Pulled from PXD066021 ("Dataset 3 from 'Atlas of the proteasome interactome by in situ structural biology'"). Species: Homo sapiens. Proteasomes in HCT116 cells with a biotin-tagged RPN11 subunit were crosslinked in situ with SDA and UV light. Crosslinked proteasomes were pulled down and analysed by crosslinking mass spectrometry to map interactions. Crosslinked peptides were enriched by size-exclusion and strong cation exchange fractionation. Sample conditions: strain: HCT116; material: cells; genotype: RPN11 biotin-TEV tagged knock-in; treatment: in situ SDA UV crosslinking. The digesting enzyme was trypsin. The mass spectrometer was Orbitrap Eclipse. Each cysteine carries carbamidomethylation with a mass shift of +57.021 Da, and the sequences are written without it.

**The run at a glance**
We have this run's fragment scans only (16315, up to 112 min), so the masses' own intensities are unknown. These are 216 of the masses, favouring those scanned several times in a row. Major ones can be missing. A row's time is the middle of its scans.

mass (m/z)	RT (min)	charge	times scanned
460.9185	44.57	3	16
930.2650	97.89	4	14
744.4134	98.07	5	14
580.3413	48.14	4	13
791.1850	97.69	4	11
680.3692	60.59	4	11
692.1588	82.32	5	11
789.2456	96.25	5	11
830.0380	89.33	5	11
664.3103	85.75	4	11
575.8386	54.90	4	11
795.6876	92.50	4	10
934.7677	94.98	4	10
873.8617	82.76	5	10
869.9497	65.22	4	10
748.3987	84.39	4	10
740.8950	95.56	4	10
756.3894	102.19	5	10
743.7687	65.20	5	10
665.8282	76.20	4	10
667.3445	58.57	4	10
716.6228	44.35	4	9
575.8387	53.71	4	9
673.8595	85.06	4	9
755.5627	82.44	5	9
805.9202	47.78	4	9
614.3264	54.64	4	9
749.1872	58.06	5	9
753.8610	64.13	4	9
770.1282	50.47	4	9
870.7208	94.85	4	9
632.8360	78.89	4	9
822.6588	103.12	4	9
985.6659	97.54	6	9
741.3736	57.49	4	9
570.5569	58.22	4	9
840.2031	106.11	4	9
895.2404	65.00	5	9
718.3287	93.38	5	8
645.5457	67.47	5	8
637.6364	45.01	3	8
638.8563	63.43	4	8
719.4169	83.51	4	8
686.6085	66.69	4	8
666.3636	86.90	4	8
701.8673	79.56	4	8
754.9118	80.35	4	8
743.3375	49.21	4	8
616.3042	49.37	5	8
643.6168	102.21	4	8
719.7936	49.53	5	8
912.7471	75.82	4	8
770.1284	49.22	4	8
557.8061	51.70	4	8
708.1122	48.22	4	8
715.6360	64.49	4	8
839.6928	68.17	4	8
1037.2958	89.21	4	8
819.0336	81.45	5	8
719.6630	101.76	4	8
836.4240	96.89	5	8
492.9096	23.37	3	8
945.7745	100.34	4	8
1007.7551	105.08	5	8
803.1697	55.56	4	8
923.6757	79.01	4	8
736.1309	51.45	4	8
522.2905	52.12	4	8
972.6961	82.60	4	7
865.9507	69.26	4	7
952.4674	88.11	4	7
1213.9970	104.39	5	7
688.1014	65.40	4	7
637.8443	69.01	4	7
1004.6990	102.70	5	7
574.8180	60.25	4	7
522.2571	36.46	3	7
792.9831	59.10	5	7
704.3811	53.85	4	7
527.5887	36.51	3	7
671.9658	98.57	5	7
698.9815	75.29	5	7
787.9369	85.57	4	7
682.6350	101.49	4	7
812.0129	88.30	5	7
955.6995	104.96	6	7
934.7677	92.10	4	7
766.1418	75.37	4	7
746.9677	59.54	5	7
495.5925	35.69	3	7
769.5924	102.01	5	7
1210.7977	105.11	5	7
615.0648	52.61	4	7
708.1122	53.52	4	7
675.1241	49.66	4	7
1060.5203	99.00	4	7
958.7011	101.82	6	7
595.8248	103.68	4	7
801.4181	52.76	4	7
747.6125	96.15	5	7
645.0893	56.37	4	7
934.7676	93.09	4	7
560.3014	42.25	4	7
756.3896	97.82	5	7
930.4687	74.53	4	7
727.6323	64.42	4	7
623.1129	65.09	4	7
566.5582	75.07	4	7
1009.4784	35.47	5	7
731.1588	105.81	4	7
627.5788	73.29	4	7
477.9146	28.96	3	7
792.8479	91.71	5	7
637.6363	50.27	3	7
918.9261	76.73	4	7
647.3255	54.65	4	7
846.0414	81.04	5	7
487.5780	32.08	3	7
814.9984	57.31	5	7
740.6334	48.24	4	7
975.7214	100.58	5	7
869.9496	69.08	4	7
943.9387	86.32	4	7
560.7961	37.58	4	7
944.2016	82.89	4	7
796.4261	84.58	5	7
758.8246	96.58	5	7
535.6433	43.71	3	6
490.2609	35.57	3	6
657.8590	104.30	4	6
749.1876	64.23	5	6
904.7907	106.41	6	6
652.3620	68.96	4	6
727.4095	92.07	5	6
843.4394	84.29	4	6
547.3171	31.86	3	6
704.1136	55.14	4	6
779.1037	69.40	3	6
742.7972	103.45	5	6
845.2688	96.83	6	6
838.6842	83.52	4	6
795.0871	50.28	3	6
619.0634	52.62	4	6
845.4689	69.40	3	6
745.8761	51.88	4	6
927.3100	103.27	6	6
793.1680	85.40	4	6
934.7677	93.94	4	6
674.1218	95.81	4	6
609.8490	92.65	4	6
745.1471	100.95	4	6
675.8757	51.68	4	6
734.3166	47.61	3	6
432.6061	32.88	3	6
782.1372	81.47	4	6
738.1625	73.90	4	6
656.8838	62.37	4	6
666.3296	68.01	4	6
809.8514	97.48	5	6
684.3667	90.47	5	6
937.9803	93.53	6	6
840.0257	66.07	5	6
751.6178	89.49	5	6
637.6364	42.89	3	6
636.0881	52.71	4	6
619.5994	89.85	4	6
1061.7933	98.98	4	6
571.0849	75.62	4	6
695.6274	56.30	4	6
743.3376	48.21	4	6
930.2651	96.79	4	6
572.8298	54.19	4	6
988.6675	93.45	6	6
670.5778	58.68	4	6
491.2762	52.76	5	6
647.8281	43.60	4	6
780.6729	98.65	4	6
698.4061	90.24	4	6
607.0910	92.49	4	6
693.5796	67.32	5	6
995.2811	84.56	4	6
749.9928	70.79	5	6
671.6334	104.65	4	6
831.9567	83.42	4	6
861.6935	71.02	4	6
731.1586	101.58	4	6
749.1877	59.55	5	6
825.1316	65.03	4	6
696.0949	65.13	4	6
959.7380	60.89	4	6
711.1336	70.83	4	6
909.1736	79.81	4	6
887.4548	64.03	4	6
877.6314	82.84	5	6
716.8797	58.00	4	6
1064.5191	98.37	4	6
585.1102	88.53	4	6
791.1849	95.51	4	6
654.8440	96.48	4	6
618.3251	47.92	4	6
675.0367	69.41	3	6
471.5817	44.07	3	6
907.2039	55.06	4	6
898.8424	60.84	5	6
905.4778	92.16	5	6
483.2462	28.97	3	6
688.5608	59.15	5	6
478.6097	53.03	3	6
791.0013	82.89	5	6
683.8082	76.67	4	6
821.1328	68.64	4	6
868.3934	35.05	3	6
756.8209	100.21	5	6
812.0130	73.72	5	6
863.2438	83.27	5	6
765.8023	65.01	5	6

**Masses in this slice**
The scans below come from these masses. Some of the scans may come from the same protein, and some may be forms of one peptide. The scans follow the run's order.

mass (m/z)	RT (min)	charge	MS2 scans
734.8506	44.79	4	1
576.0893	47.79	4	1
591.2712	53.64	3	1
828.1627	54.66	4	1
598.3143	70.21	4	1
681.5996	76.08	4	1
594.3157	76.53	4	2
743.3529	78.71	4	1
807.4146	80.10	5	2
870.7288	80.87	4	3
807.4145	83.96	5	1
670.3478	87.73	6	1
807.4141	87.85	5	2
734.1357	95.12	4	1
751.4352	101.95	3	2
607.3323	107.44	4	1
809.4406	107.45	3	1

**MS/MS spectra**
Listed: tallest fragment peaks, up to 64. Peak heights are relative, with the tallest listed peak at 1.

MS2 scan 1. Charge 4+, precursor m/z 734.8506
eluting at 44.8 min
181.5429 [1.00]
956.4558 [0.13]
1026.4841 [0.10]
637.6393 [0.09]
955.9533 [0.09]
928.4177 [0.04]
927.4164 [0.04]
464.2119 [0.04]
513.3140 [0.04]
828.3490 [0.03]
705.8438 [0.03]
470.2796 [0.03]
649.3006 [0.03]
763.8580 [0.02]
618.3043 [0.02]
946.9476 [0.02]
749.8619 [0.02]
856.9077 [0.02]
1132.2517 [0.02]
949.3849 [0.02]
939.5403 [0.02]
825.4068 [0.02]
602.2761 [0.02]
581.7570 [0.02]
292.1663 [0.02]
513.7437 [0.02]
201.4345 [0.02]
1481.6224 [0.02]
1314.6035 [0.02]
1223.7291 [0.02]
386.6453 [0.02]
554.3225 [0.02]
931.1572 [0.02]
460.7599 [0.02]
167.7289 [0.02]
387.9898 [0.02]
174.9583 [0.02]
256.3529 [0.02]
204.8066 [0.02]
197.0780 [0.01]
Fragment assignments: {"513.3140": "y_5", "649.3006": "y_12++", "705.8438": "y_13++ +L", "856.9077": "y_16++ +SQS", "955.9533": "y_18++ +PT", "637.6393": "y_18+++", "828.3490": "b_8", "927.4164": "b_9 +V", "464.2119": "b_9++", "1026.4841": "b_10 +V", "513.7437": "b_10++", "763.8580": "b_15++", "946.9476": "y_18-H2O++", "928.4177": "b_9 isotope", "956.4558": "y_18++ isotope"}
Peptide call: MCLAHSAGVVPTSQSLADM(ox)QDHAPAIGR [90%]

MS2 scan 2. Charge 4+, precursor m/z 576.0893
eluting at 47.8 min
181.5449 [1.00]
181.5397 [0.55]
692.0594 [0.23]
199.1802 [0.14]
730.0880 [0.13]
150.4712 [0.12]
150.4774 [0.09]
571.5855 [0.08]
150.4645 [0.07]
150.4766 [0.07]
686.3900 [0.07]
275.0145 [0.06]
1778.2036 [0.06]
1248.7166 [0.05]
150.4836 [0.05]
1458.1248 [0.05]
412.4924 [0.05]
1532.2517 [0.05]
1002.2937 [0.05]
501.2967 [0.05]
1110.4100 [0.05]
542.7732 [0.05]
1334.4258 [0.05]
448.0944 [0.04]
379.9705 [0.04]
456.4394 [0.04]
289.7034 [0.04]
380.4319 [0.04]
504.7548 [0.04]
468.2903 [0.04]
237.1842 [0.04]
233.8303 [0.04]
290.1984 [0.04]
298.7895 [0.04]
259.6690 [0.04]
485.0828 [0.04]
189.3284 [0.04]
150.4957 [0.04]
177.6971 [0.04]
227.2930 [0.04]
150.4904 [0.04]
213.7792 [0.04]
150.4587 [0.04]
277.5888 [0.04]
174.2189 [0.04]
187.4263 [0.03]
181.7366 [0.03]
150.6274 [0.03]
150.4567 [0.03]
Fragment assignments: no assignments
Peptide call: unassigned

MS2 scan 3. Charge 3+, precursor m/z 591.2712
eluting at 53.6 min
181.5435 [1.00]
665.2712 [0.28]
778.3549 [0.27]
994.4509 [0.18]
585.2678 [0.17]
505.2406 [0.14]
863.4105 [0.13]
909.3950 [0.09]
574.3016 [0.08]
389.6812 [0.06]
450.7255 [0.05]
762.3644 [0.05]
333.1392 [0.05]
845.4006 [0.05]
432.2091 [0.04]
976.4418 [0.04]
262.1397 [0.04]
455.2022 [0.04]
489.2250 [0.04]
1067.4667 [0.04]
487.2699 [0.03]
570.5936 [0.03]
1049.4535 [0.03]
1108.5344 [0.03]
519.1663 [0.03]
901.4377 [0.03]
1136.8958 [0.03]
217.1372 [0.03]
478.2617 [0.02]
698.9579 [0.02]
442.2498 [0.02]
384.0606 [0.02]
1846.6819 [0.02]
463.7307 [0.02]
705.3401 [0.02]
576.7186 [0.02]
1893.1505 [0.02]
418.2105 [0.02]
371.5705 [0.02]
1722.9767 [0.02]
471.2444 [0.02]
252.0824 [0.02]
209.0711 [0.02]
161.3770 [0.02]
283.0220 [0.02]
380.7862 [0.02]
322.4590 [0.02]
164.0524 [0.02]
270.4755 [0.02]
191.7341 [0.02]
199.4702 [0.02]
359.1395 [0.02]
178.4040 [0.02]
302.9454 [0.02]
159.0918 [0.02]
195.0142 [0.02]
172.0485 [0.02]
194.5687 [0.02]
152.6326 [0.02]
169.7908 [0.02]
Fragment assignments: {"778.3549": "y_7", "389.6812": "y_7++", "994.4509": "b_9", "1067.4667": "y_9-H2O", "976.4418": "b_9-H2O", "585.2678": "parent-H2O+++"}
Peptide call: GM(ox)QVLAACFTEEGSQK [60%]

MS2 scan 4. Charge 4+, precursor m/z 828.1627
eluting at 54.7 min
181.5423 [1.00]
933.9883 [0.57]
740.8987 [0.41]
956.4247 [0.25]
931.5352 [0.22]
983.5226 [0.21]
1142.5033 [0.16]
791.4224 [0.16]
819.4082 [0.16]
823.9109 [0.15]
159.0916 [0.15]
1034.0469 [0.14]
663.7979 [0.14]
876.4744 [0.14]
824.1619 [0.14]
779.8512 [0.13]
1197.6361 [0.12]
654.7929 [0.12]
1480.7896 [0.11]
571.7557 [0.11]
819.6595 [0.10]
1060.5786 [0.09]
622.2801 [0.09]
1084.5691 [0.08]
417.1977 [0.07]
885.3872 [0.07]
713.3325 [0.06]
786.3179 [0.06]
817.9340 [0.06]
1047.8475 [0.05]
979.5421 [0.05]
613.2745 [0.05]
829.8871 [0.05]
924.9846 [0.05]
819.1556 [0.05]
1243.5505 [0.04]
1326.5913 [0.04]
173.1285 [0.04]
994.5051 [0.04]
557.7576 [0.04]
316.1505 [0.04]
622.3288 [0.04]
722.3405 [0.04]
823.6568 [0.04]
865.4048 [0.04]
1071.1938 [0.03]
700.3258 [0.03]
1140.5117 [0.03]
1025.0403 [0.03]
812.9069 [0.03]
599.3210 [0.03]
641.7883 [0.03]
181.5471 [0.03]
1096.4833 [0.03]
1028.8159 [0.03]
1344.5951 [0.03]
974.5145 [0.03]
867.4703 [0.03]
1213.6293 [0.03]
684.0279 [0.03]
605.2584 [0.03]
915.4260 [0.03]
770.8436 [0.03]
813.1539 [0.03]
Fragment assignments: {"622.3288": "y_5", "931.5352": "y_8 +PVL", "1060.5786": "y_9 +E", "1197.6361": "y_10 +H", "599.3210": "y_10++", "1480.7896": "y_13 +PSV", "740.8987": "y_13++", "791.4224": "y_14++ +T", "876.4744": "y_16++ +VA", "933.9883": "y_17++ +D", "983.5226": "y_18++ +V", "1034.0469": "y_19++ +T", "1084.5691": "y_20++ +T", "786.3179": "b_8", "885.3872": "b_9 +V", "956.4247": "b_10 +A", "1142.5033": "b_11 +W", "571.7557": "b_11++", "1243.5505": "b_12 +T", "622.2801": "b_12++", "1344.5951": "b_13 +T", "722.3405": "b_14++ +V", "779.8512": "b_15++ +D", "915.4260": "b_18++ +VAT", "817.9340": "y_15-H2O++", "867.4703": "y_16-H2O++", "924.9846": "y_17-H2O++", "974.5145": "y_18-H2O++", "1025.0403": "y_19-H2O++", "613.2745": "b_12-H2O++", "1326.5913": "b_13-H2O", "663.7979": "b_13-H2O++", "713.3325": "b_14-H2O++", "770.8436": "b_15-H2O++", "823.6568": "parent-H2O++++", "823.9109": "parent-NH3++++", "316.1505": "int. TVD", "417.1977": "int. TTVD", "159.0916": "immonium W", "824.1619": "parent-NH3++++ isotope"}
Peptide call: VACGSSHSVAWTTVDVATPSVHEPVLFQTAR [90%]

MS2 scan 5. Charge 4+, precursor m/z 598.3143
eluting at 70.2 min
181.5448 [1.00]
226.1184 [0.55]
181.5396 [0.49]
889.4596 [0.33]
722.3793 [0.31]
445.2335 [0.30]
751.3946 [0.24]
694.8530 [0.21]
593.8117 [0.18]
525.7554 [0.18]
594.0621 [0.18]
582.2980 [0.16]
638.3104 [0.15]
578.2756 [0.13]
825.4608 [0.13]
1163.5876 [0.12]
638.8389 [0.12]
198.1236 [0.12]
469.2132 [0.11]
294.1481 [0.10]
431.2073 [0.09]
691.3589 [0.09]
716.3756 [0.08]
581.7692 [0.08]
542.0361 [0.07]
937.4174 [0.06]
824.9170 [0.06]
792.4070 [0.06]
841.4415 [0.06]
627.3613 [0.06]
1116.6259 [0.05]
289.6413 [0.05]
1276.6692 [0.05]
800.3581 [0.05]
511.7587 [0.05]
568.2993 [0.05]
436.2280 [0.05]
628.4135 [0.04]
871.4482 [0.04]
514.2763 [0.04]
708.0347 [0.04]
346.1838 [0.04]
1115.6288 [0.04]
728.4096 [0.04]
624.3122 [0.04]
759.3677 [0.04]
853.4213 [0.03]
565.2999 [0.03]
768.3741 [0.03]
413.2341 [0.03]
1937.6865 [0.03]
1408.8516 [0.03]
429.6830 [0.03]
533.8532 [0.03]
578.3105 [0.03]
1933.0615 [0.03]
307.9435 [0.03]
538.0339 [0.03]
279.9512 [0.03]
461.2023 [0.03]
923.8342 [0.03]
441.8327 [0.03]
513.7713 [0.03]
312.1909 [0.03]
Fragment assignments: {"294.1481": "y_2 +M(ox)K", "431.2073": "y_3 +H", "578.2756": "y_4 +F", "289.6413": "y_4++", "691.3589": "y_5 +L", "346.1838": "y_5++", "792.4070": "y_6 +T", "889.4596": "y_7 +P", "445.2335": "y_7++", "1115.6288": "y_9 +LI", "722.3793": "y_18+++", "542.0361": "y_18++++", "226.1184": "b_2 +PQ", "581.7692": "b_10++", "638.3104": "b_11++ +L", "694.8530": "b_12++ +L", "751.3946": "b_13++ +I", "514.2763": "y_4-CH4SO", "627.3613": "y_5-CH4SO", "728.4096": "y_6-CH4SO", "825.4608": "y_7-CH4SO", "871.4482": "y_7-H2O", "413.2341": "y_7-CH4SO++", "436.2280": "y_7-H2O++", "841.4415": "b_15-H2O++", "198.1236": "a_2", "593.8117": "parent-H2O++++", "594.0621": "parent-NH3++++", "312.1909": "int. IPT"}
Peptide call: PQPQQDSLMHLLIPTLFHM(ox)K [99%]

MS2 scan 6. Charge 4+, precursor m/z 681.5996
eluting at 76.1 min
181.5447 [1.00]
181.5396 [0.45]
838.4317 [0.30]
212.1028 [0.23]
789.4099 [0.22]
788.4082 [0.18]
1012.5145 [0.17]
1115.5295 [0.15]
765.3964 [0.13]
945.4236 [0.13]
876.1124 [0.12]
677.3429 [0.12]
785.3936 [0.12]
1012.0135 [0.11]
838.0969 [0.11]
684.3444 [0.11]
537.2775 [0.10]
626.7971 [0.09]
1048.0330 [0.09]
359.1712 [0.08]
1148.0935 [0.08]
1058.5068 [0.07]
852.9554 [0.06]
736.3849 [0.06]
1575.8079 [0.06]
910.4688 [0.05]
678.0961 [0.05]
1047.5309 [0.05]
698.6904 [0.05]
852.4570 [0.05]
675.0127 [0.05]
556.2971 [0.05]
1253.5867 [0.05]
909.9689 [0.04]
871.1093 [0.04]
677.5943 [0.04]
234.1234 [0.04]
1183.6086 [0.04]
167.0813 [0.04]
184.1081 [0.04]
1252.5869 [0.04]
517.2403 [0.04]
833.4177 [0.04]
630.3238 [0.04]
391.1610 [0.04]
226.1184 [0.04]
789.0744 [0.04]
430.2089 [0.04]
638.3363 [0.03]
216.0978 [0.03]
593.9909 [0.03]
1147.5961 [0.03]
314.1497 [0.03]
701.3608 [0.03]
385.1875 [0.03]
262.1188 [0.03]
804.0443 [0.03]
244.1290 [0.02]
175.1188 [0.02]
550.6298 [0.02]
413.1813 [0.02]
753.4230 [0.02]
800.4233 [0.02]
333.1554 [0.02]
Fragment assignments: {"175.1188": "y_1 +R", "537.2775": "y_5", "684.3444": "y_6 +F", "785.3936": "y_7 +T", "945.4236": "y_8 +C", "1058.5068": "y_9 +L", "1115.5295": "y_10 +G", "1252.5869": "y_11 +H", "626.7971": "y_11++", "1575.8079": "y_14 +PIL", "788.4082": "y_14++", "852.4570": "y_15++ +K", "909.9689": "y_16++ +D", "1012.0135": "y_18++ +GF", "675.0127": "y_18+++", "1047.5309": "y_19++ +A", "698.6904": "y_19+++", "736.3849": "y_20+++ +L", "1147.5961": "y_21++ +S", "765.3964": "y_21+++", "789.0744": "y_22+++ +A", "838.0969": "y_23+++ +F", "876.1124": "y_24+++ +N", "212.1028": "b_2 +PN", "359.1712": "b_3 +F", "430.2089": "b_4 +A", "517.2403": "b_5 +S", "630.3238": "b_6 +L", "701.3608": "b_7 +A", "413.1813": "b_4-NH3", "184.1081": "a_2", "677.3429": "parent-NH3++++", "234.1234": "int. NF-CO", "244.1290": "int. DK", "262.1188": "int. NF", "333.1554": "int. NFA", "391.1610": "int. AGFD", "677.5943": "parent-NH3++++ isotope", "838.4317": "y_23+++ isotope", "852.9554": "y_15++ isotope", "910.4688": "y_16++ isotope", "1012.5145": "y_18++ isotope", "1048.0330": "y_19++ isotope", "1148.0935": "y_21++ isotope", "1253.5867": "y_11 isotope"}
Peptide call: PNFASLAGFDKPILHGLCTFGFSAR [99%]

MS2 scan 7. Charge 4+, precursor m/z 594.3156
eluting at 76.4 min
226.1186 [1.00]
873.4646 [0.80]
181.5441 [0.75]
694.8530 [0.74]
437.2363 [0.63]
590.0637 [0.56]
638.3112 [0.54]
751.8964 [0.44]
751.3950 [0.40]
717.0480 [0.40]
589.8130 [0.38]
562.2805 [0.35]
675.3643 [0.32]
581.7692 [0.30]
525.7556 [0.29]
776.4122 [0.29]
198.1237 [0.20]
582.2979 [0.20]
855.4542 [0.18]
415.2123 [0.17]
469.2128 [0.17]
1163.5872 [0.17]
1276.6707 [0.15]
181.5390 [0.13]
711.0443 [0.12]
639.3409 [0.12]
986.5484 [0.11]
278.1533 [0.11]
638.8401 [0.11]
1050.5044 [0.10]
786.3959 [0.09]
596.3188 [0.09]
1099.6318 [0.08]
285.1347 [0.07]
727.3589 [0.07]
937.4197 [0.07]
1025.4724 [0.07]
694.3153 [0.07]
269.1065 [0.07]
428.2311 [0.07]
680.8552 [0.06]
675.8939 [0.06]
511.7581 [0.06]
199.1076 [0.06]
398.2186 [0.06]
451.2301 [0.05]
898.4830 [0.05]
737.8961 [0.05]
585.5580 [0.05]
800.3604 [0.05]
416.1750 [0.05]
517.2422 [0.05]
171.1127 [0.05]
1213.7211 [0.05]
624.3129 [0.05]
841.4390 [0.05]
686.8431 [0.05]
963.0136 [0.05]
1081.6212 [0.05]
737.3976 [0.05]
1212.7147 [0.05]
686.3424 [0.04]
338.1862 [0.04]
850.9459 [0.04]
Relative to scan 5, this peptide measures about 15.99 Da lighter. Recurring here: that scan's b_2, b_10++, b_11++, b_12++ and b_13++. Shifted by that mass, divided by the ion's charge: that scan's y_2 to 278.1533, y_3 to 415.2123, y_4 to 562.2805, y_5 to 675.3643, y_5++ to 338.1862.
Fragment assignments: {"278.1533": "y_2 +MK", "415.2123": "y_3 +H", "562.2805": "y_4 +F", "675.3643": "y_5 +L", "338.1862": "y_5++", "776.4122": "y_6 +T", "873.4646": "y_7 +P", "437.2363": "y_7++", "986.5484": "y_8 +I", "1099.6318": "y_9 +L", "1212.7147": "y_10 +L", "898.4830": "y_15++", "717.0480": "y_18+++ +PQQ", "226.1186": "b_2 +PQ", "451.2301": "b_4 +PQ", "694.3153": "b_6 +QD", "1025.4724": "b_9 +SLM", "581.7692": "b_10++ +H", "638.3112": "b_11++ +L", "694.8530": "b_12++ +L", "751.3950": "b_13++ +I", "855.4542": "y_7-H2O", "428.2311": "y_7-H2O++", "1081.6212": "y_9-H2O", "686.3424": "b_12-NH3++", "841.4390": "b_15-H2O++", "198.1237": "a_2", "589.8130": "parent-H2O++++", "590.0637": "parent-NH3++++", "171.1127": "int. PT-CO", "199.1076": "int. PT", "269.1065": "int. MH", "285.1347": "int. FH", "398.2186": "int. LFH", "416.1750": "int. FHM", "596.3188": "int. PTLFH", "727.3589": "int. PTLFHM", "686.8431": "b_12-NH3++ isotope", "751.8964": "b_13++ isotope", "1213.7211": "y_10 isotope"}
Peptide call: PQPQQDSLMHLLIPTLFHMK [99%]

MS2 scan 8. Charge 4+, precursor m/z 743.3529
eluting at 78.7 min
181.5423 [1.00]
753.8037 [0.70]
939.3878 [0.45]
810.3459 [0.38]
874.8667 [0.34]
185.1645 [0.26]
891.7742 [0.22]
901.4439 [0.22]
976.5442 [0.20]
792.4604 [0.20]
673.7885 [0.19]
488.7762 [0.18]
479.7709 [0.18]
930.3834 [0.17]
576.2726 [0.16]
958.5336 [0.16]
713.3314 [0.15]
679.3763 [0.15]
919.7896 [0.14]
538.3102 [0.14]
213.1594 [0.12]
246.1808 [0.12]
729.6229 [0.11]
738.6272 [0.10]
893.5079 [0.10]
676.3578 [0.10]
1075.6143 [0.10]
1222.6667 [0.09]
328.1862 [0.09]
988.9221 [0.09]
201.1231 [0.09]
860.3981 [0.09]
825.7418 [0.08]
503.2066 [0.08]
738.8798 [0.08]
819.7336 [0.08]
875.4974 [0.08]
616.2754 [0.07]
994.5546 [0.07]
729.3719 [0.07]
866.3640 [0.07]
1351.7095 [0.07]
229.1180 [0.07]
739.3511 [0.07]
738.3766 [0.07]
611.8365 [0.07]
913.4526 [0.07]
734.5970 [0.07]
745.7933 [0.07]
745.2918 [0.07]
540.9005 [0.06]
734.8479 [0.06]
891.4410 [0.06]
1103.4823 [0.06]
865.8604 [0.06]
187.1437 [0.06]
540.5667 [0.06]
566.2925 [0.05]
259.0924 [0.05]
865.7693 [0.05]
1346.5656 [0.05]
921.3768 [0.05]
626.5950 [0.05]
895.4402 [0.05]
Fragment assignments: {"576.2726": "y_5", "713.3314": "y_6 +H", "860.3981": "y_7 +F", "1103.4823": "y_9 +NE", "616.2754": "y_10++ +Q", "1346.5656": "y_11 +D", "673.7885": "y_11++", "753.8037": "y_12++ +C", "810.3459": "y_13++ +L", "540.5667": "y_13+++", "874.8667": "y_14++ +E", "939.3878": "y_15++ +E", "626.5950": "y_15+++", "988.9221": "y_16++ +V", "566.2925": "b_5", "679.3763": "b_6 +L", "792.4604": "b_7 +L", "893.5079": "b_8 +T", "994.5546": "b_9 +T", "1222.6667": "b_11 +VE", "611.8365": "b_11++", "1351.7095": "b_12 +E", "676.3578": "b_12++", "745.2918": "y_12-NH3++", "865.8604": "y_14-H2O++", "930.3834": "y_15-H2O++", "875.4974": "b_8-H2O", "976.5442": "b_9-H2O", "488.7762": "b_9-H2O++", "1075.6143": "b_10-H2O", "538.3102": "b_10-H2O++", "187.1437": "a_2", "185.1645": "int. IV-CO", "201.1231": "int. TV", "213.1594": "int. IV", "229.1180": "int. DL", "259.0924": "int. EE", "540.9005": "y_13+++ isotope", "745.7933": "y_12-NH3++ isotope", "866.3640": "y_14-H2O++ isotope"}
Peptide call: TIVHDLLTTVEELCDQNEFHGSQER [99%]

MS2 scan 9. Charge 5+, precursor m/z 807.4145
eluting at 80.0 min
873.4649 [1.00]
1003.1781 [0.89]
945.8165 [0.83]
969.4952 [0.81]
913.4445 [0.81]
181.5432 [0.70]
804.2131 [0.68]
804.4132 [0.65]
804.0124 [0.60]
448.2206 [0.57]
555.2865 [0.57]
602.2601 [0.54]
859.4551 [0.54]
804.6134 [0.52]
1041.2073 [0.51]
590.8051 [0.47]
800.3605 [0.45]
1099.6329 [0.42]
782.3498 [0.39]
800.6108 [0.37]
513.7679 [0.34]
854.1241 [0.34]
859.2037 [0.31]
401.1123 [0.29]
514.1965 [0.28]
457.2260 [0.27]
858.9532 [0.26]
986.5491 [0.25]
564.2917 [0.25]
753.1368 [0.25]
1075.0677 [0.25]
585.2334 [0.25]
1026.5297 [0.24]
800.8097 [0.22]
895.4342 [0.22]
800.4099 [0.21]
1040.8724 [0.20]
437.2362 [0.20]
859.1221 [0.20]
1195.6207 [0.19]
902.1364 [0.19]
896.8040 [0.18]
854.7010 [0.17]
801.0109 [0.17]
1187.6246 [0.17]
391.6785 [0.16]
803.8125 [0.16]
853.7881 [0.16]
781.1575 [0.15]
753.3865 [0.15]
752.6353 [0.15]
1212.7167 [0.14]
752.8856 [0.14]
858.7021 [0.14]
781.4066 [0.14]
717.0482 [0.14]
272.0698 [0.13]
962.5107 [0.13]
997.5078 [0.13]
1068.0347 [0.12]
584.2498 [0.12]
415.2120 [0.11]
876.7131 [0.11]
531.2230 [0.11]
Against scan 7, this peptide measures about 1658.80 Da heavier. The peaks in common include that scan's y_3, y_7, y_7++, y_8, y_9, y_10 and y_18+++.
Fragment assignments: {"415.2120": "y_3 +HMK", "873.4649": "y_7", "437.2362": "y_7++", "986.5491": "y_8 +I", "1099.6329": "y_9 +L", "1212.7167": "y_10 +L", "962.5107": "y_16++", "1075.0677": "y_18++ +PQ", "717.0482": "y_18+++", "1187.6246": "y_20++ +PQ", "853.7881": "y_22+++ +GK", "896.8040": "y_23+++ +E", "945.8165": "y_24+++ +M(ox)", "969.4952": "y_25+++ +A", "1003.1781": "y_26+++ +T", "1040.8724": "y_27+++ +L", "531.2230": "b_4", "602.2601": "b_5 +A", "800.3605": "b_7 +PT", "913.4445": "b_8 +L", "1026.5297": "b_9 +L", "272.0698": "b_2-NH3", "401.1123": "b_3-NH3", "514.1965": "b_4-NH3", "584.2498": "b_5-H2O", "585.2334": "b_5-NH3", "782.3498": "b_7-H2O", "895.4342": "b_8-H2O", "803.8125": "parent-H2O^5", "804.0124": "parent-NH3^5", "804.2131": "parent-NH3^5 isotope", "804.4132": "parent-NH3^5 2nd isotope", "804.6134": "parent-NH3^5 3rd isotope", "854.1241": "y_22+++ isotope", "1041.2073": "y_27+++ isotope"}
Peptide call: QCELAPTLLTAM(ox)EGKPQPQQDSLMHLLIPTLFHMK [98%]

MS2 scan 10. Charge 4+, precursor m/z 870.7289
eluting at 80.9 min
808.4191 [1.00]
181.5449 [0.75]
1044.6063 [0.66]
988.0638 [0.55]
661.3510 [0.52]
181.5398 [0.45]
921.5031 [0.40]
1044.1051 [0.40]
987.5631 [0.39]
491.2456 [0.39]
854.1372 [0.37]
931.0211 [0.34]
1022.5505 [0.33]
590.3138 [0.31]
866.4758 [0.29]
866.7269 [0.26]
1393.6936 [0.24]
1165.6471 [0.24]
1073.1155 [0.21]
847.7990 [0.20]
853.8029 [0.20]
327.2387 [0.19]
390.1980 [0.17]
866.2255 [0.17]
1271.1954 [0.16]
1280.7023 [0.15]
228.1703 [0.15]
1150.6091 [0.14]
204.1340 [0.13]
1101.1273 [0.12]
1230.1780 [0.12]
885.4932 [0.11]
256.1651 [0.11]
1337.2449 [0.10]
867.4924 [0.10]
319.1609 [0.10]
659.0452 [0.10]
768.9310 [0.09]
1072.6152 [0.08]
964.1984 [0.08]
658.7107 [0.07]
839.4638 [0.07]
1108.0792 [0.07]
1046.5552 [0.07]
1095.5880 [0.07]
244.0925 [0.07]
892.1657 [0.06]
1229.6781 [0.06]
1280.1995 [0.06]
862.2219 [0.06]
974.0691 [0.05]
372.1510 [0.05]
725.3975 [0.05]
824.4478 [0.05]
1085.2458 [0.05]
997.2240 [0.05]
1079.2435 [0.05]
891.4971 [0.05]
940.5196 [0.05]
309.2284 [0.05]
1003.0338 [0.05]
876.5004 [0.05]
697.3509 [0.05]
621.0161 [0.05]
Fragment assignments: {"204.1340": "y_2 +GK", "319.1609": "y_3 +D", "390.1980": "y_4 +A", "491.2456": "y_5 +T", "590.3138": "y_6 +V", "661.3510": "y_7 +A", "808.4191": "y_8 +F", "921.5031": "y_9 +L", "1022.5505": "y_10 +T", "1150.6091": "y_11 +Q", "1393.6936": "y_14 +GGE", "697.3509": "y_14++", "228.1703": "b_2 +VK", "327.2387": "b_3 +V", "1095.5880": "b_10", "768.9310": "b_14++", "931.0211": "b_17++ +PVQ", "621.0161": "b_17+++", "987.5631": "b_18++ +L", "658.7107": "b_18+++", "1044.1051": "b_19++ +I", "1072.6152": "b_20++ +G", "1101.1273": "b_21++ +G", "1165.6471": "b_22++ +E", "1229.6781": "b_23++ +Q", "1280.1995": "b_24++ +T", "853.8029": "b_24+++", "891.4971": "b_25+++ +L", "940.5196": "b_26+++ +F", "964.1984": "b_27+++ +A", "997.2240": "b_28+++ +V", "309.2284": "b_3-H2O", "1271.1954": "b_24-H2O++", "866.2255": "parent-H2O++++", "866.4758": "parent-NH3++++", "244.0925": "int. GGE", "256.1651": "int. ALA", "372.1510": "int. GGEQ", "659.0452": "b_18+++ isotope", "854.1372": "b_24+++ isotope", "866.7269": "parent-NH3++++ isotope", "988.0638": "b_18++ isotope", "1044.6063": "b_19++ isotope", "1230.1780": "b_23++ isotope", "1280.7023": "b_24++ isotope"}
Peptide call: VKVPTPCEALATLRPVQLIGGEQTLFAVTADGK [99%]

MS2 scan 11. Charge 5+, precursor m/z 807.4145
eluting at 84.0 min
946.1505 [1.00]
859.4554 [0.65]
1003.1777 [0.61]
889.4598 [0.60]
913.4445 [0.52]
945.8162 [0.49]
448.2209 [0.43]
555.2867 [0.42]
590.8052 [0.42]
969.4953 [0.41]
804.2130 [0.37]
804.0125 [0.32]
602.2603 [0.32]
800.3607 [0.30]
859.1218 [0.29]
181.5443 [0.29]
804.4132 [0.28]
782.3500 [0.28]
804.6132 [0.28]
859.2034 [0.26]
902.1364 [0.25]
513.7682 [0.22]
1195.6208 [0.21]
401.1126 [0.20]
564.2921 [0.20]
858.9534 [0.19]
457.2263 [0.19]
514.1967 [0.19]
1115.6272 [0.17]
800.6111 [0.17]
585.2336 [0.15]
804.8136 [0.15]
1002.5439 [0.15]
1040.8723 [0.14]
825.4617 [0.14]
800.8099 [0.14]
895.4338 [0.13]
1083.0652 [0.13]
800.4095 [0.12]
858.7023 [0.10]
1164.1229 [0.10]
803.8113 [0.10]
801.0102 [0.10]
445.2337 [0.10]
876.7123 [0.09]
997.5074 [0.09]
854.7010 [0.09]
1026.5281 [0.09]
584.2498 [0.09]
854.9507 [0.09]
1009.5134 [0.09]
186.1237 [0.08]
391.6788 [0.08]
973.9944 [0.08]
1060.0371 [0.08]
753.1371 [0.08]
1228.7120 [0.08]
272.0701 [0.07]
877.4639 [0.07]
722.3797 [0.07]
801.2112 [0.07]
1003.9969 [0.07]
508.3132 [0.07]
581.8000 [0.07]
Same precursor as scan 9, but 4 min later. A modification may sit on another residue here, which would move the fragments between the two sites. The peaks in common include scan 9's b_5, b_7, b_8, b_9, y_24+++, y_25+++, y_26+++ and y_27+++.
Fragment assignments: {"889.4598": "y_7", "445.2337": "y_7++", "1002.5439": "y_8 +I", "1115.6272": "y_9 +L", "1228.7120": "y_10 +L", "1083.0652": "y_18++", "722.3797": "y_18+++", "1195.6208": "y_20++ +PQ", "859.1218": "y_22+++ +GK", "902.1364": "y_23+++ +E", "945.8162": "y_24+++ +M", "969.4953": "y_25+++ +A", "1003.1777": "y_26+++ +T", "1040.8723": "y_27+++ +L", "602.2603": "b_5", "800.3607": "b_7 +PT", "913.4445": "b_8 +L", "1026.5281": "b_9 +L", "825.4617": "y_7-CH4SO", "272.0701": "b_2-NH3", "401.1126": "b_3-NH3", "514.1967": "b_4-NH3", "584.2498": "b_5-H2O", "585.2336": "b_5-NH3", "782.3500": "b_7-H2O", "895.4338": "b_8-H2O", "803.8113": "parent-H2O^5", "804.0125": "parent-NH3^5", "186.1237": "int. GK", "804.2130": "parent-NH3^5 isotope", "804.4132": "parent-NH3^5 2nd isotope", "804.6132": "parent-NH3^5 3rd isotope", "859.4554": "y_22+++ isotope", "946.1505": "y_24+++ isotope"}
Peptide call: QCELAPTLLTAMEGKPQPQQDSLMHLLIPTLFHM(ox)K [90%]

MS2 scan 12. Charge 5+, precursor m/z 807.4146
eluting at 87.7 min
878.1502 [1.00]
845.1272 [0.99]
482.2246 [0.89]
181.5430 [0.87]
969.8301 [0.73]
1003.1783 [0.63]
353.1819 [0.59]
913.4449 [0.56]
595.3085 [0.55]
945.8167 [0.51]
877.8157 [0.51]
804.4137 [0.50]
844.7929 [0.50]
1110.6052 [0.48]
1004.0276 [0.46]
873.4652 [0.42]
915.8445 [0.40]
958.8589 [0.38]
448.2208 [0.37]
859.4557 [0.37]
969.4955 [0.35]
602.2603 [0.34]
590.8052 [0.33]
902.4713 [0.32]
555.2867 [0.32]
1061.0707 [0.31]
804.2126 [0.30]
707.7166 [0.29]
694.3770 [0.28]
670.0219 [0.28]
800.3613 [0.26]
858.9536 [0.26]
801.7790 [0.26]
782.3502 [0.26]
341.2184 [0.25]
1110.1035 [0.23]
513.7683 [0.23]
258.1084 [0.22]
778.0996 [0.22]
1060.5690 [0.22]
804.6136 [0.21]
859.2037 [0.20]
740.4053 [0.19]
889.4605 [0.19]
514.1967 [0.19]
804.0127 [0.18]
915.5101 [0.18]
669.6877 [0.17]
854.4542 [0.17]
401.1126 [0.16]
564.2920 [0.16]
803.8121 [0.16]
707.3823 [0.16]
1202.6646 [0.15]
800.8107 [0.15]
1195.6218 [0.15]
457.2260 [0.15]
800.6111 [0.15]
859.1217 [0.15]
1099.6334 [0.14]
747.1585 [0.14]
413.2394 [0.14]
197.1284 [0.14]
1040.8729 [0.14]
Same precursor as scan 9, but 8 min later. A modification may sit on another residue here, which would move the fragments between the two sites. The peaks in common include scan 9's b_7, b_8, y_7, y_9, y_24+++, y_25+++, y_26+++ and y_27+++.
Fragment assignments: {"873.4652": "y_7", "1099.6334": "y_9 +LI", "1195.6218": "y_20++", "859.1217": "y_22+++ +GK", "945.8167": "y_24+++ +ME", "969.4955": "y_25+++ +A", "1003.1783": "y_26+++ +T", "1040.8729": "y_27+++ +L", "602.2603": "b_5", "800.3613": "b_7 +PT", "913.4449": "b_8 +L", "401.1126": "b_3-NH3", "514.1967": "b_4-NH3", "782.3502": "b_7-H2O", "803.8121": "parent-H2O^5", "804.0127": "parent-NH3^5", "804.2126": "parent-NH3^5 isotope", "804.4137": "parent-NH3^5 2nd isotope", "804.6136": "parent-NH3^5 3rd isotope", "859.4557": "y_22+++ isotope", "969.8301": "y_25+++ isotope"}
Peptide call: QCELAPTLLTAMEGKPQPQQDSLM(ox)HLLIPTLFHMK [80%]; alternatively QCELAPTLLTAM(ox)EGKPQPQQDSLMHLLIPTLFHMK [5%]

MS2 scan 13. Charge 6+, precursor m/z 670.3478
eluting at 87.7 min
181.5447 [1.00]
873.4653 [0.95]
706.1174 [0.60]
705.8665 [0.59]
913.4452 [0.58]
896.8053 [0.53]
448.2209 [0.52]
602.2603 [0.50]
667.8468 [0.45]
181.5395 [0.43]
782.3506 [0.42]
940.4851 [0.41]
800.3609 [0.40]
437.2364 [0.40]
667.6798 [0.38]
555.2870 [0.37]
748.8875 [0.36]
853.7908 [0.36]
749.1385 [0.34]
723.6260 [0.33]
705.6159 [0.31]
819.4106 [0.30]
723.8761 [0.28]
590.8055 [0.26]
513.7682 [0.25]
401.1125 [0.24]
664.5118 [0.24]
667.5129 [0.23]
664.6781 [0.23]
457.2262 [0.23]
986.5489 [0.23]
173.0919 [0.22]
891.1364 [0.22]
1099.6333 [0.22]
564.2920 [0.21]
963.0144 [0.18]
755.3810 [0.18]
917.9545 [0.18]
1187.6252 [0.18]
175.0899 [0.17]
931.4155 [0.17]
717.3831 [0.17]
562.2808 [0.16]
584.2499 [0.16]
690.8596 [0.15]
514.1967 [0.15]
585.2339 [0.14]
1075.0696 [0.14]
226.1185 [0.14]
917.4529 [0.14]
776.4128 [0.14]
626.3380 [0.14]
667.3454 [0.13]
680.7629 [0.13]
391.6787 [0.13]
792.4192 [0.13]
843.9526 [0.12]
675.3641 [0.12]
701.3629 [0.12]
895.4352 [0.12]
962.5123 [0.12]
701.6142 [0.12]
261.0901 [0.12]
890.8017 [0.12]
Relative to scan 9, the neutral mass is about 15.99 Da lighter. The peaks in common include that scan's y_7++, y_8, y_9, y_16++, y_18++, y_20++, y_22+++ and y_23+++. Moved by the same mass, divided by the ion's charge: scan 9's y_24+++ to 940.4851.
Fragment assignments: {"562.2808": "y_4", "675.3641": "y_5 +L", "776.4128": "y_6 +T", "873.4653": "y_7 +P", "437.2364": "y_7++", "986.5489": "y_8 +I", "1099.6333": "y_9 +L", "962.5123": "y_16++", "1075.0696": "y_18++ +PQ", "1187.6252": "y_20++ +PQ", "853.7908": "y_22+++ +GK", "896.8053": "y_23+++ +E", "940.4851": "y_24+++ +M", "602.2603": "b_5", "800.3609": "b_7 +PT", "913.4452": "b_8 +L", "401.1125": "b_3-NH3", "514.1967": "b_4-NH3", "584.2499": "b_5-H2O", "585.2339": "b_5-NH3", "782.3506": "b_7-H2O", "895.4352": "b_8-H2O", "667.3454": "parent-H2O^6", "667.5129": "parent-NH3^6", "667.6798": "parent-NH3^6 isotope", "667.8468": "parent-NH3^6 2nd isotope", "963.0144": "y_16++ isotope"}
Peptide call: QCELAPTLLTAMEGKPQPQQDSLMHLLIPTLFHMK [90%]

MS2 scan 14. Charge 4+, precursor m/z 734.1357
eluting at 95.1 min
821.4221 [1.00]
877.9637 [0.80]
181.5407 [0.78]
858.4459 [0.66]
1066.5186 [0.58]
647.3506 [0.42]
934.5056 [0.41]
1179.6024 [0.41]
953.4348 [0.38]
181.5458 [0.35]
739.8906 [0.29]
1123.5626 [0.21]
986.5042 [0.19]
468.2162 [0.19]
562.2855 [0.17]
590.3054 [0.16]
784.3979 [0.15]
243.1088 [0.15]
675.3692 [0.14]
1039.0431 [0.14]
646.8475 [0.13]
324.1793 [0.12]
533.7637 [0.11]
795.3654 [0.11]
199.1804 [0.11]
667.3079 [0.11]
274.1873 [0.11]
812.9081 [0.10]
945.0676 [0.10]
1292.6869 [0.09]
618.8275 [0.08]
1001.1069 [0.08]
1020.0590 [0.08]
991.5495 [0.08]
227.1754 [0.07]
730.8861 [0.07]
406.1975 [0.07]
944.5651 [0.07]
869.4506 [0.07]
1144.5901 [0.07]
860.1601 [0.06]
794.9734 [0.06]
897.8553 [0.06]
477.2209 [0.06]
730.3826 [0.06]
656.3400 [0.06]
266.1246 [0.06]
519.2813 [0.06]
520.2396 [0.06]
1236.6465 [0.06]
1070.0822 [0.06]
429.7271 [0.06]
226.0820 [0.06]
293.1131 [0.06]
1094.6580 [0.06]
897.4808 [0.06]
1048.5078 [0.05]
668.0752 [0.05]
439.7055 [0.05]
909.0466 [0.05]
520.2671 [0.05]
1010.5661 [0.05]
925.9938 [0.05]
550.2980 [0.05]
Fragment assignments: {"274.1873": "y_2 +VR", "550.2980": "y_4 +FE", "647.3506": "y_5 +P", "324.1793": "y_5++", "858.4459": "y_7 +PN", "429.7271": "y_7++", "986.5042": "y_8 +Q", "1123.5626": "y_9 +H", "562.2855": "y_9++", "1236.6465": "y_10 +L", "618.8275": "y_10++", "675.3692": "y_11++ +L", "739.8906": "y_12++ +E", "821.4221": "y_13++ +Y", "877.9637": "y_14++ +I", "934.5056": "y_15++ +L", "1070.0822": "y_18++ +TGI", "520.2396": "b_4", "667.3079": "b_5 +F", "795.3654": "b_6 +Q", "953.4348": "b_8 +TG", "477.2209": "b_8++", "1066.5186": "b_9 +I", "533.7637": "b_9++", "1179.6024": "b_10 +L", "590.3054": "b_10++", "1292.6869": "b_11 +I", "646.8475": "b_11++", "730.8861": "y_12-H2O++", "812.9081": "y_13-NH3++", "869.4506": "y_14-NH3++", "925.9938": "y_15-NH3++", "439.7055": "b_7-H2O++", "468.2162": "b_8-H2O++", "1048.5078": "b_9-H2O", "199.1804": "int. IL-CO", "227.1754": "int. IL", "266.1246": "int. HQ", "293.1131": "int. YE", "406.1975": "int. IYE", "519.2813": "int. LIYE"}
Peptide call: KFDEFQTGILIYELLHQPNPFEVR [99%]

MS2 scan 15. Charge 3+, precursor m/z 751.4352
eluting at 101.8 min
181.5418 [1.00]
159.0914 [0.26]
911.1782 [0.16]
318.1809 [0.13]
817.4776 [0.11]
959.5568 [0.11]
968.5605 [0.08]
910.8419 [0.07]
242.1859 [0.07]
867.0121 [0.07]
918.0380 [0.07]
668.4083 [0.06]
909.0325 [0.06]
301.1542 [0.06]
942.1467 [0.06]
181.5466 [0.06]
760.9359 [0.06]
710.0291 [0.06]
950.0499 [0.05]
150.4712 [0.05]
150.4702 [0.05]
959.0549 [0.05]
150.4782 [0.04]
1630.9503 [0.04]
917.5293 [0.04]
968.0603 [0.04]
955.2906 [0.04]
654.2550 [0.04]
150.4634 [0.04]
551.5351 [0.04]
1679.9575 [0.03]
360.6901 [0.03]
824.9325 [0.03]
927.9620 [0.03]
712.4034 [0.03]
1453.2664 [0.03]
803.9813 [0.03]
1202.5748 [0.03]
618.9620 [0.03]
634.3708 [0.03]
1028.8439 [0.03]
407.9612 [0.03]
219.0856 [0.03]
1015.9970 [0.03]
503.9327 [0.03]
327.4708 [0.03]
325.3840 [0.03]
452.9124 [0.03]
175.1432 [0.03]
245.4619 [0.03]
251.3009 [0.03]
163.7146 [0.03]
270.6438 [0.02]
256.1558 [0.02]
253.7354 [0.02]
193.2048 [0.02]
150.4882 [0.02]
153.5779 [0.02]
Fragment assignments: {"318.1809": "y_2 +WL", "959.5568": "y_8", "242.1859": "b_2 +LK", "760.9359": "b_13++", "817.4776": "b_14++ +L", "867.0121": "b_15++ +V", "917.5293": "b_16++ +T", "968.0603": "b_17++ +T", "959.0549": "b_17-H2O++", "159.0914": "immonium W", "918.0380": "b_16++ isotope", "968.5605": "b_17++ isotope"}
Peptide call: LKPEIKDVIEQLNLVTTWL [90%]

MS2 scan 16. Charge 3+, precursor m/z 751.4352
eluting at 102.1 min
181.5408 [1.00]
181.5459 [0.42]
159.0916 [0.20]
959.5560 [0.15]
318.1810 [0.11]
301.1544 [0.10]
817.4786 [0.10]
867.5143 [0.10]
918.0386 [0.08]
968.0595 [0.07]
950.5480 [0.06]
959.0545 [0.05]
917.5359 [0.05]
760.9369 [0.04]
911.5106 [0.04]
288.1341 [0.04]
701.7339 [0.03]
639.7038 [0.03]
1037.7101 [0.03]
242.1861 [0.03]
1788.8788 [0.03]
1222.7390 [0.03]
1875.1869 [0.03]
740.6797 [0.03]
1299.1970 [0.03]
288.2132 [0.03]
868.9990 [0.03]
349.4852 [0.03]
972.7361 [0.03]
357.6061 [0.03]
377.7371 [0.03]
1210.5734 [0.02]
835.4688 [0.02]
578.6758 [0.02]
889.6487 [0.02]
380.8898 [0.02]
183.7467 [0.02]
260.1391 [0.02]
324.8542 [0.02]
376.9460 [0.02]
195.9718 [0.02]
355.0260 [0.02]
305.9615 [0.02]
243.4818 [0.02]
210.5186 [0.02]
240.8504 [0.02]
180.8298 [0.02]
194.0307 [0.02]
Same precursor as scan 15 and at about the same time. Recurring here: scan 15's b_2, b_13++, b_14++, b_16++, b_17++, y_2 and y_8.
Fragment assignments: {"318.1810": "y_2 +WL", "959.5560": "y_8", "242.1861": "b_2 +LK", "760.9369": "b_13++", "817.4786": "b_14++ +L", "917.5359": "b_16++ +VT", "968.0595": "b_17++ +T", "959.0545": "b_17-H2O++", "159.0916": "immonium W", "918.0386": "b_16++ isotope"}
Peptide call: LKPEIKDVIEQLNLVTTWL [90%]

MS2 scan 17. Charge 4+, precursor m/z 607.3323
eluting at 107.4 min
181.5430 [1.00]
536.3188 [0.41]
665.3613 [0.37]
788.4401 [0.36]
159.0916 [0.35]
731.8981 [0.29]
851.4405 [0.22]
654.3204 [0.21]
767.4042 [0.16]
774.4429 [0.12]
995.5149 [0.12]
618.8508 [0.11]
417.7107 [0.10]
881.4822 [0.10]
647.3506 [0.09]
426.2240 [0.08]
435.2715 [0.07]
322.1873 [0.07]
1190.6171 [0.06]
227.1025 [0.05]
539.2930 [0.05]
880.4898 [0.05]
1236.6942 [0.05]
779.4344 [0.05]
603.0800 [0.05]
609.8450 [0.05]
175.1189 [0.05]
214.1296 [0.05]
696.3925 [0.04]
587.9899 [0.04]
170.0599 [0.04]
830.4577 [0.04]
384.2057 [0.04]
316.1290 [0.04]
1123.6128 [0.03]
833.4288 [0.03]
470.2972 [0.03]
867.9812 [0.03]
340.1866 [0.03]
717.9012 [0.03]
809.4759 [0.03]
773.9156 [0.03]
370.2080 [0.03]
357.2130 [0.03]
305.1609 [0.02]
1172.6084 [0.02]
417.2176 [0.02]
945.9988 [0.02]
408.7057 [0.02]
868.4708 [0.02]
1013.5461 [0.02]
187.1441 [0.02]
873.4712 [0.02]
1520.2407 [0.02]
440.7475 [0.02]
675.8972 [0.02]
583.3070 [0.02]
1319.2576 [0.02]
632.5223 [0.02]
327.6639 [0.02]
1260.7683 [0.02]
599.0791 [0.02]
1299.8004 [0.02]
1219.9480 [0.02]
Fragment assignments: {"175.1189": "y_1 +R", "322.1873": "y_2 +F", "435.2715": "y_3 +L", "536.3188": "y_4 +T", "665.3613": "y_5 +E", "851.4405": "y_6 +W", "426.2240": "y_6++", "1190.6171": "y_9 +PEI", "773.9156": "y_12++ +DKL", "830.4577": "y_13++ +I", "214.1296": "b_2 +GR", "539.2930": "b_5 +PLD", "654.3204": "b_6 +D", "327.6639": "b_6++", "767.4042": "b_7 +I", "384.2057": "b_7++", "880.4898": "b_8 +I", "440.7475": "b_8++", "995.5149": "b_9 +D", "1123.6128": "b_10 +K", "1236.6942": "b_11 +L", "618.8508": "b_11++", "731.8981": "b_13++ +PE", "788.4401": "b_14++ +I", "881.4822": "b_15++ +W", "587.9899": "b_15+++", "945.9988": "b_16++ +E", "305.1609": "y_2-NH3", "647.3506": "y_5-H2O", "833.4288": "y_6-H2O", "417.2176": "y_6-H2O++", "417.7107": "y_6-NH3++", "1172.6084": "y_9-H2O", "609.8450": "b_11-H2O++", "779.4344": "b_14-H2O++", "603.0800": "parent-NH3++++", "227.1025": "int. PE", "316.1290": "int. WE", "340.1866": "int. LPE", "357.2130": "int. IDK", "470.2972": "int. IIDK", "159.0916": "immonium W"}
Peptide call: GRPLDDIIDKLPEIWETLFR [99%]

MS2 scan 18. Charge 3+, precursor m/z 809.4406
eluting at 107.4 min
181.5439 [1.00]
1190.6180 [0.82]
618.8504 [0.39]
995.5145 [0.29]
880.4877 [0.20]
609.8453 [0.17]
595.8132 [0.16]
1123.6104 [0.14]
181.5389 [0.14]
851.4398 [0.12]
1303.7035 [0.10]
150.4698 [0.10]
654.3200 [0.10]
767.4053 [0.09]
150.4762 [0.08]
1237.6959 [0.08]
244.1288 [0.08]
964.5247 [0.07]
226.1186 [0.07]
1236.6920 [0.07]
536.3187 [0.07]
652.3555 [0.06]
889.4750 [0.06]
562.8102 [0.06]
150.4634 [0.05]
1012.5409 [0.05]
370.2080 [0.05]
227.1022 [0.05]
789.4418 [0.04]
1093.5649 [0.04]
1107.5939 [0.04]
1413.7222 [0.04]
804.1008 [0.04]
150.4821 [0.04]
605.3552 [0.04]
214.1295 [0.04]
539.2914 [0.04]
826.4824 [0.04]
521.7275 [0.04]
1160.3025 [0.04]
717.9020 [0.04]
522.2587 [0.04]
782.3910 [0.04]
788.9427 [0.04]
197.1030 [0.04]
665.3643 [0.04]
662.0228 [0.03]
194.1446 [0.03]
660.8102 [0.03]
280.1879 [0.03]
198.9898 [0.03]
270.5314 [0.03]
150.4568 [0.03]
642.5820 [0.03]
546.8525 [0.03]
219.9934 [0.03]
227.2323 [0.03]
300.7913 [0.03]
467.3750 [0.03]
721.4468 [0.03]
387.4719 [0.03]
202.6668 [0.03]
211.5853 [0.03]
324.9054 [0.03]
Same neutral mass as scan 17, at another charge and at about the same time. Shared peaks include that scan's b_9, b_10, b_11, b_11++, y_4, y_5, y_6 and y_9.
Fragment assignments: {"536.3187": "y_4", "665.3643": "y_5 +E", "851.4398": "y_6 +W", "964.5247": "y_7 +I", "1093.5649": "y_8 +E", "1190.6180": "y_9 +P", "595.8132": "y_9++", "1303.7035": "y_10 +L", "652.3555": "y_10++", "214.1295": "b_2 +GR", "539.2914": "b_5 +PLD", "654.3200": "b_6 +D", "767.4053": "b_7 +I", "880.4877": "b_8 +I", "995.5145": "b_9 +D", "1123.6104": "b_10 +K", "1236.6920": "b_11 +L", "618.8504": "b_11++", "197.1030": "b_2-NH3", "609.8453": "b_11-H2O++", "227.1022": "int. PE", "244.1288": "int. DK", "1237.6959": "b_11 isotope"}
Peptide call: GRPLDDIIDKLPEIWETLFR [99%]

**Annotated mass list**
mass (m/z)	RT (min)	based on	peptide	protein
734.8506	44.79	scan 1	MCLAHSAGVVPTSQSLADM(ox)QDHAPAIGR	ECPAS
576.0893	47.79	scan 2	unassigned	-
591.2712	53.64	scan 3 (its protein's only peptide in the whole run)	GM(ox)QVLAACFTEEGSQK (uncertain)	SDR9C7, if the peptide is right (rests on one peptide)
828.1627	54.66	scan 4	VACGSSHSVAWTTVDVATPSVHEPVLFQTAR	HERC2
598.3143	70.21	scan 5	PQPQQDSLMHLLIPTLFHM(ox)K	ECPAS
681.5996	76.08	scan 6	PNFASLAGFDKPILHGLCTFGFSAR	HSD17B4
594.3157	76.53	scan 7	PQPQQDSLMHLLIPTLFHMK	ECPAS
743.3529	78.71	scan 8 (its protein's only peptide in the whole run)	TIVHDLLTTVEELCDQNEFHGSQER	TSC2 (rests on one peptide)
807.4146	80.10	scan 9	QCELAPTLLTAM(ox)EGKPQPQQDSLMHLLIPTLFHMK	ECPAS
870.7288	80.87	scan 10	VKVPTPCEALATLRPVQLIGGEQTLFAVTADGK	HERC2
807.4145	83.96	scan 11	QCELAPTLLTAMEGKPQPQQDSLMHLLIPTLFHM(ox)K	ECPAS
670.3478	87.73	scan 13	QCELAPTLLTAMEGKPQPQQDSLMHLLIPTLFHMK	ECPAS
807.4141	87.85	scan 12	QCELAPTLLTAMEGKPQPQQDSLM(ox)HLLIPTLFHMK (site uncertain)	ECPAS
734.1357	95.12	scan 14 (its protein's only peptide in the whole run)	KFDEFQTGILIYELLHQPNPFEVR	PRAG1 (rests on one peptide)
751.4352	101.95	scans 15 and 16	LKPEIKDVIEQLNLVTTWL	PSME1
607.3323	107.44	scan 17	GRPLDDIIDKLPEIWETLFR	ECPAS
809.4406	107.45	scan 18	GRPLDDIIDKLPEIWETLFR	ECPAS

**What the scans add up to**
- Scans 1, 5, 7, 9, 11, 12, 13, 17 and 18: 4 peptides of Proteasome adapter and scaffold protein ECM29 (ECPAS, Q5VYK3). These scans cover residues 115-149, 601-628 and 1192-1211 of its 1845 residues.
- Scans 4 and 10: 2 peptides of E3 ubiquitin-protein ligase HERC2 (HERC2, O95714). These scans cover residues 3314-3344 and 3973-4005 of its 4834 residues.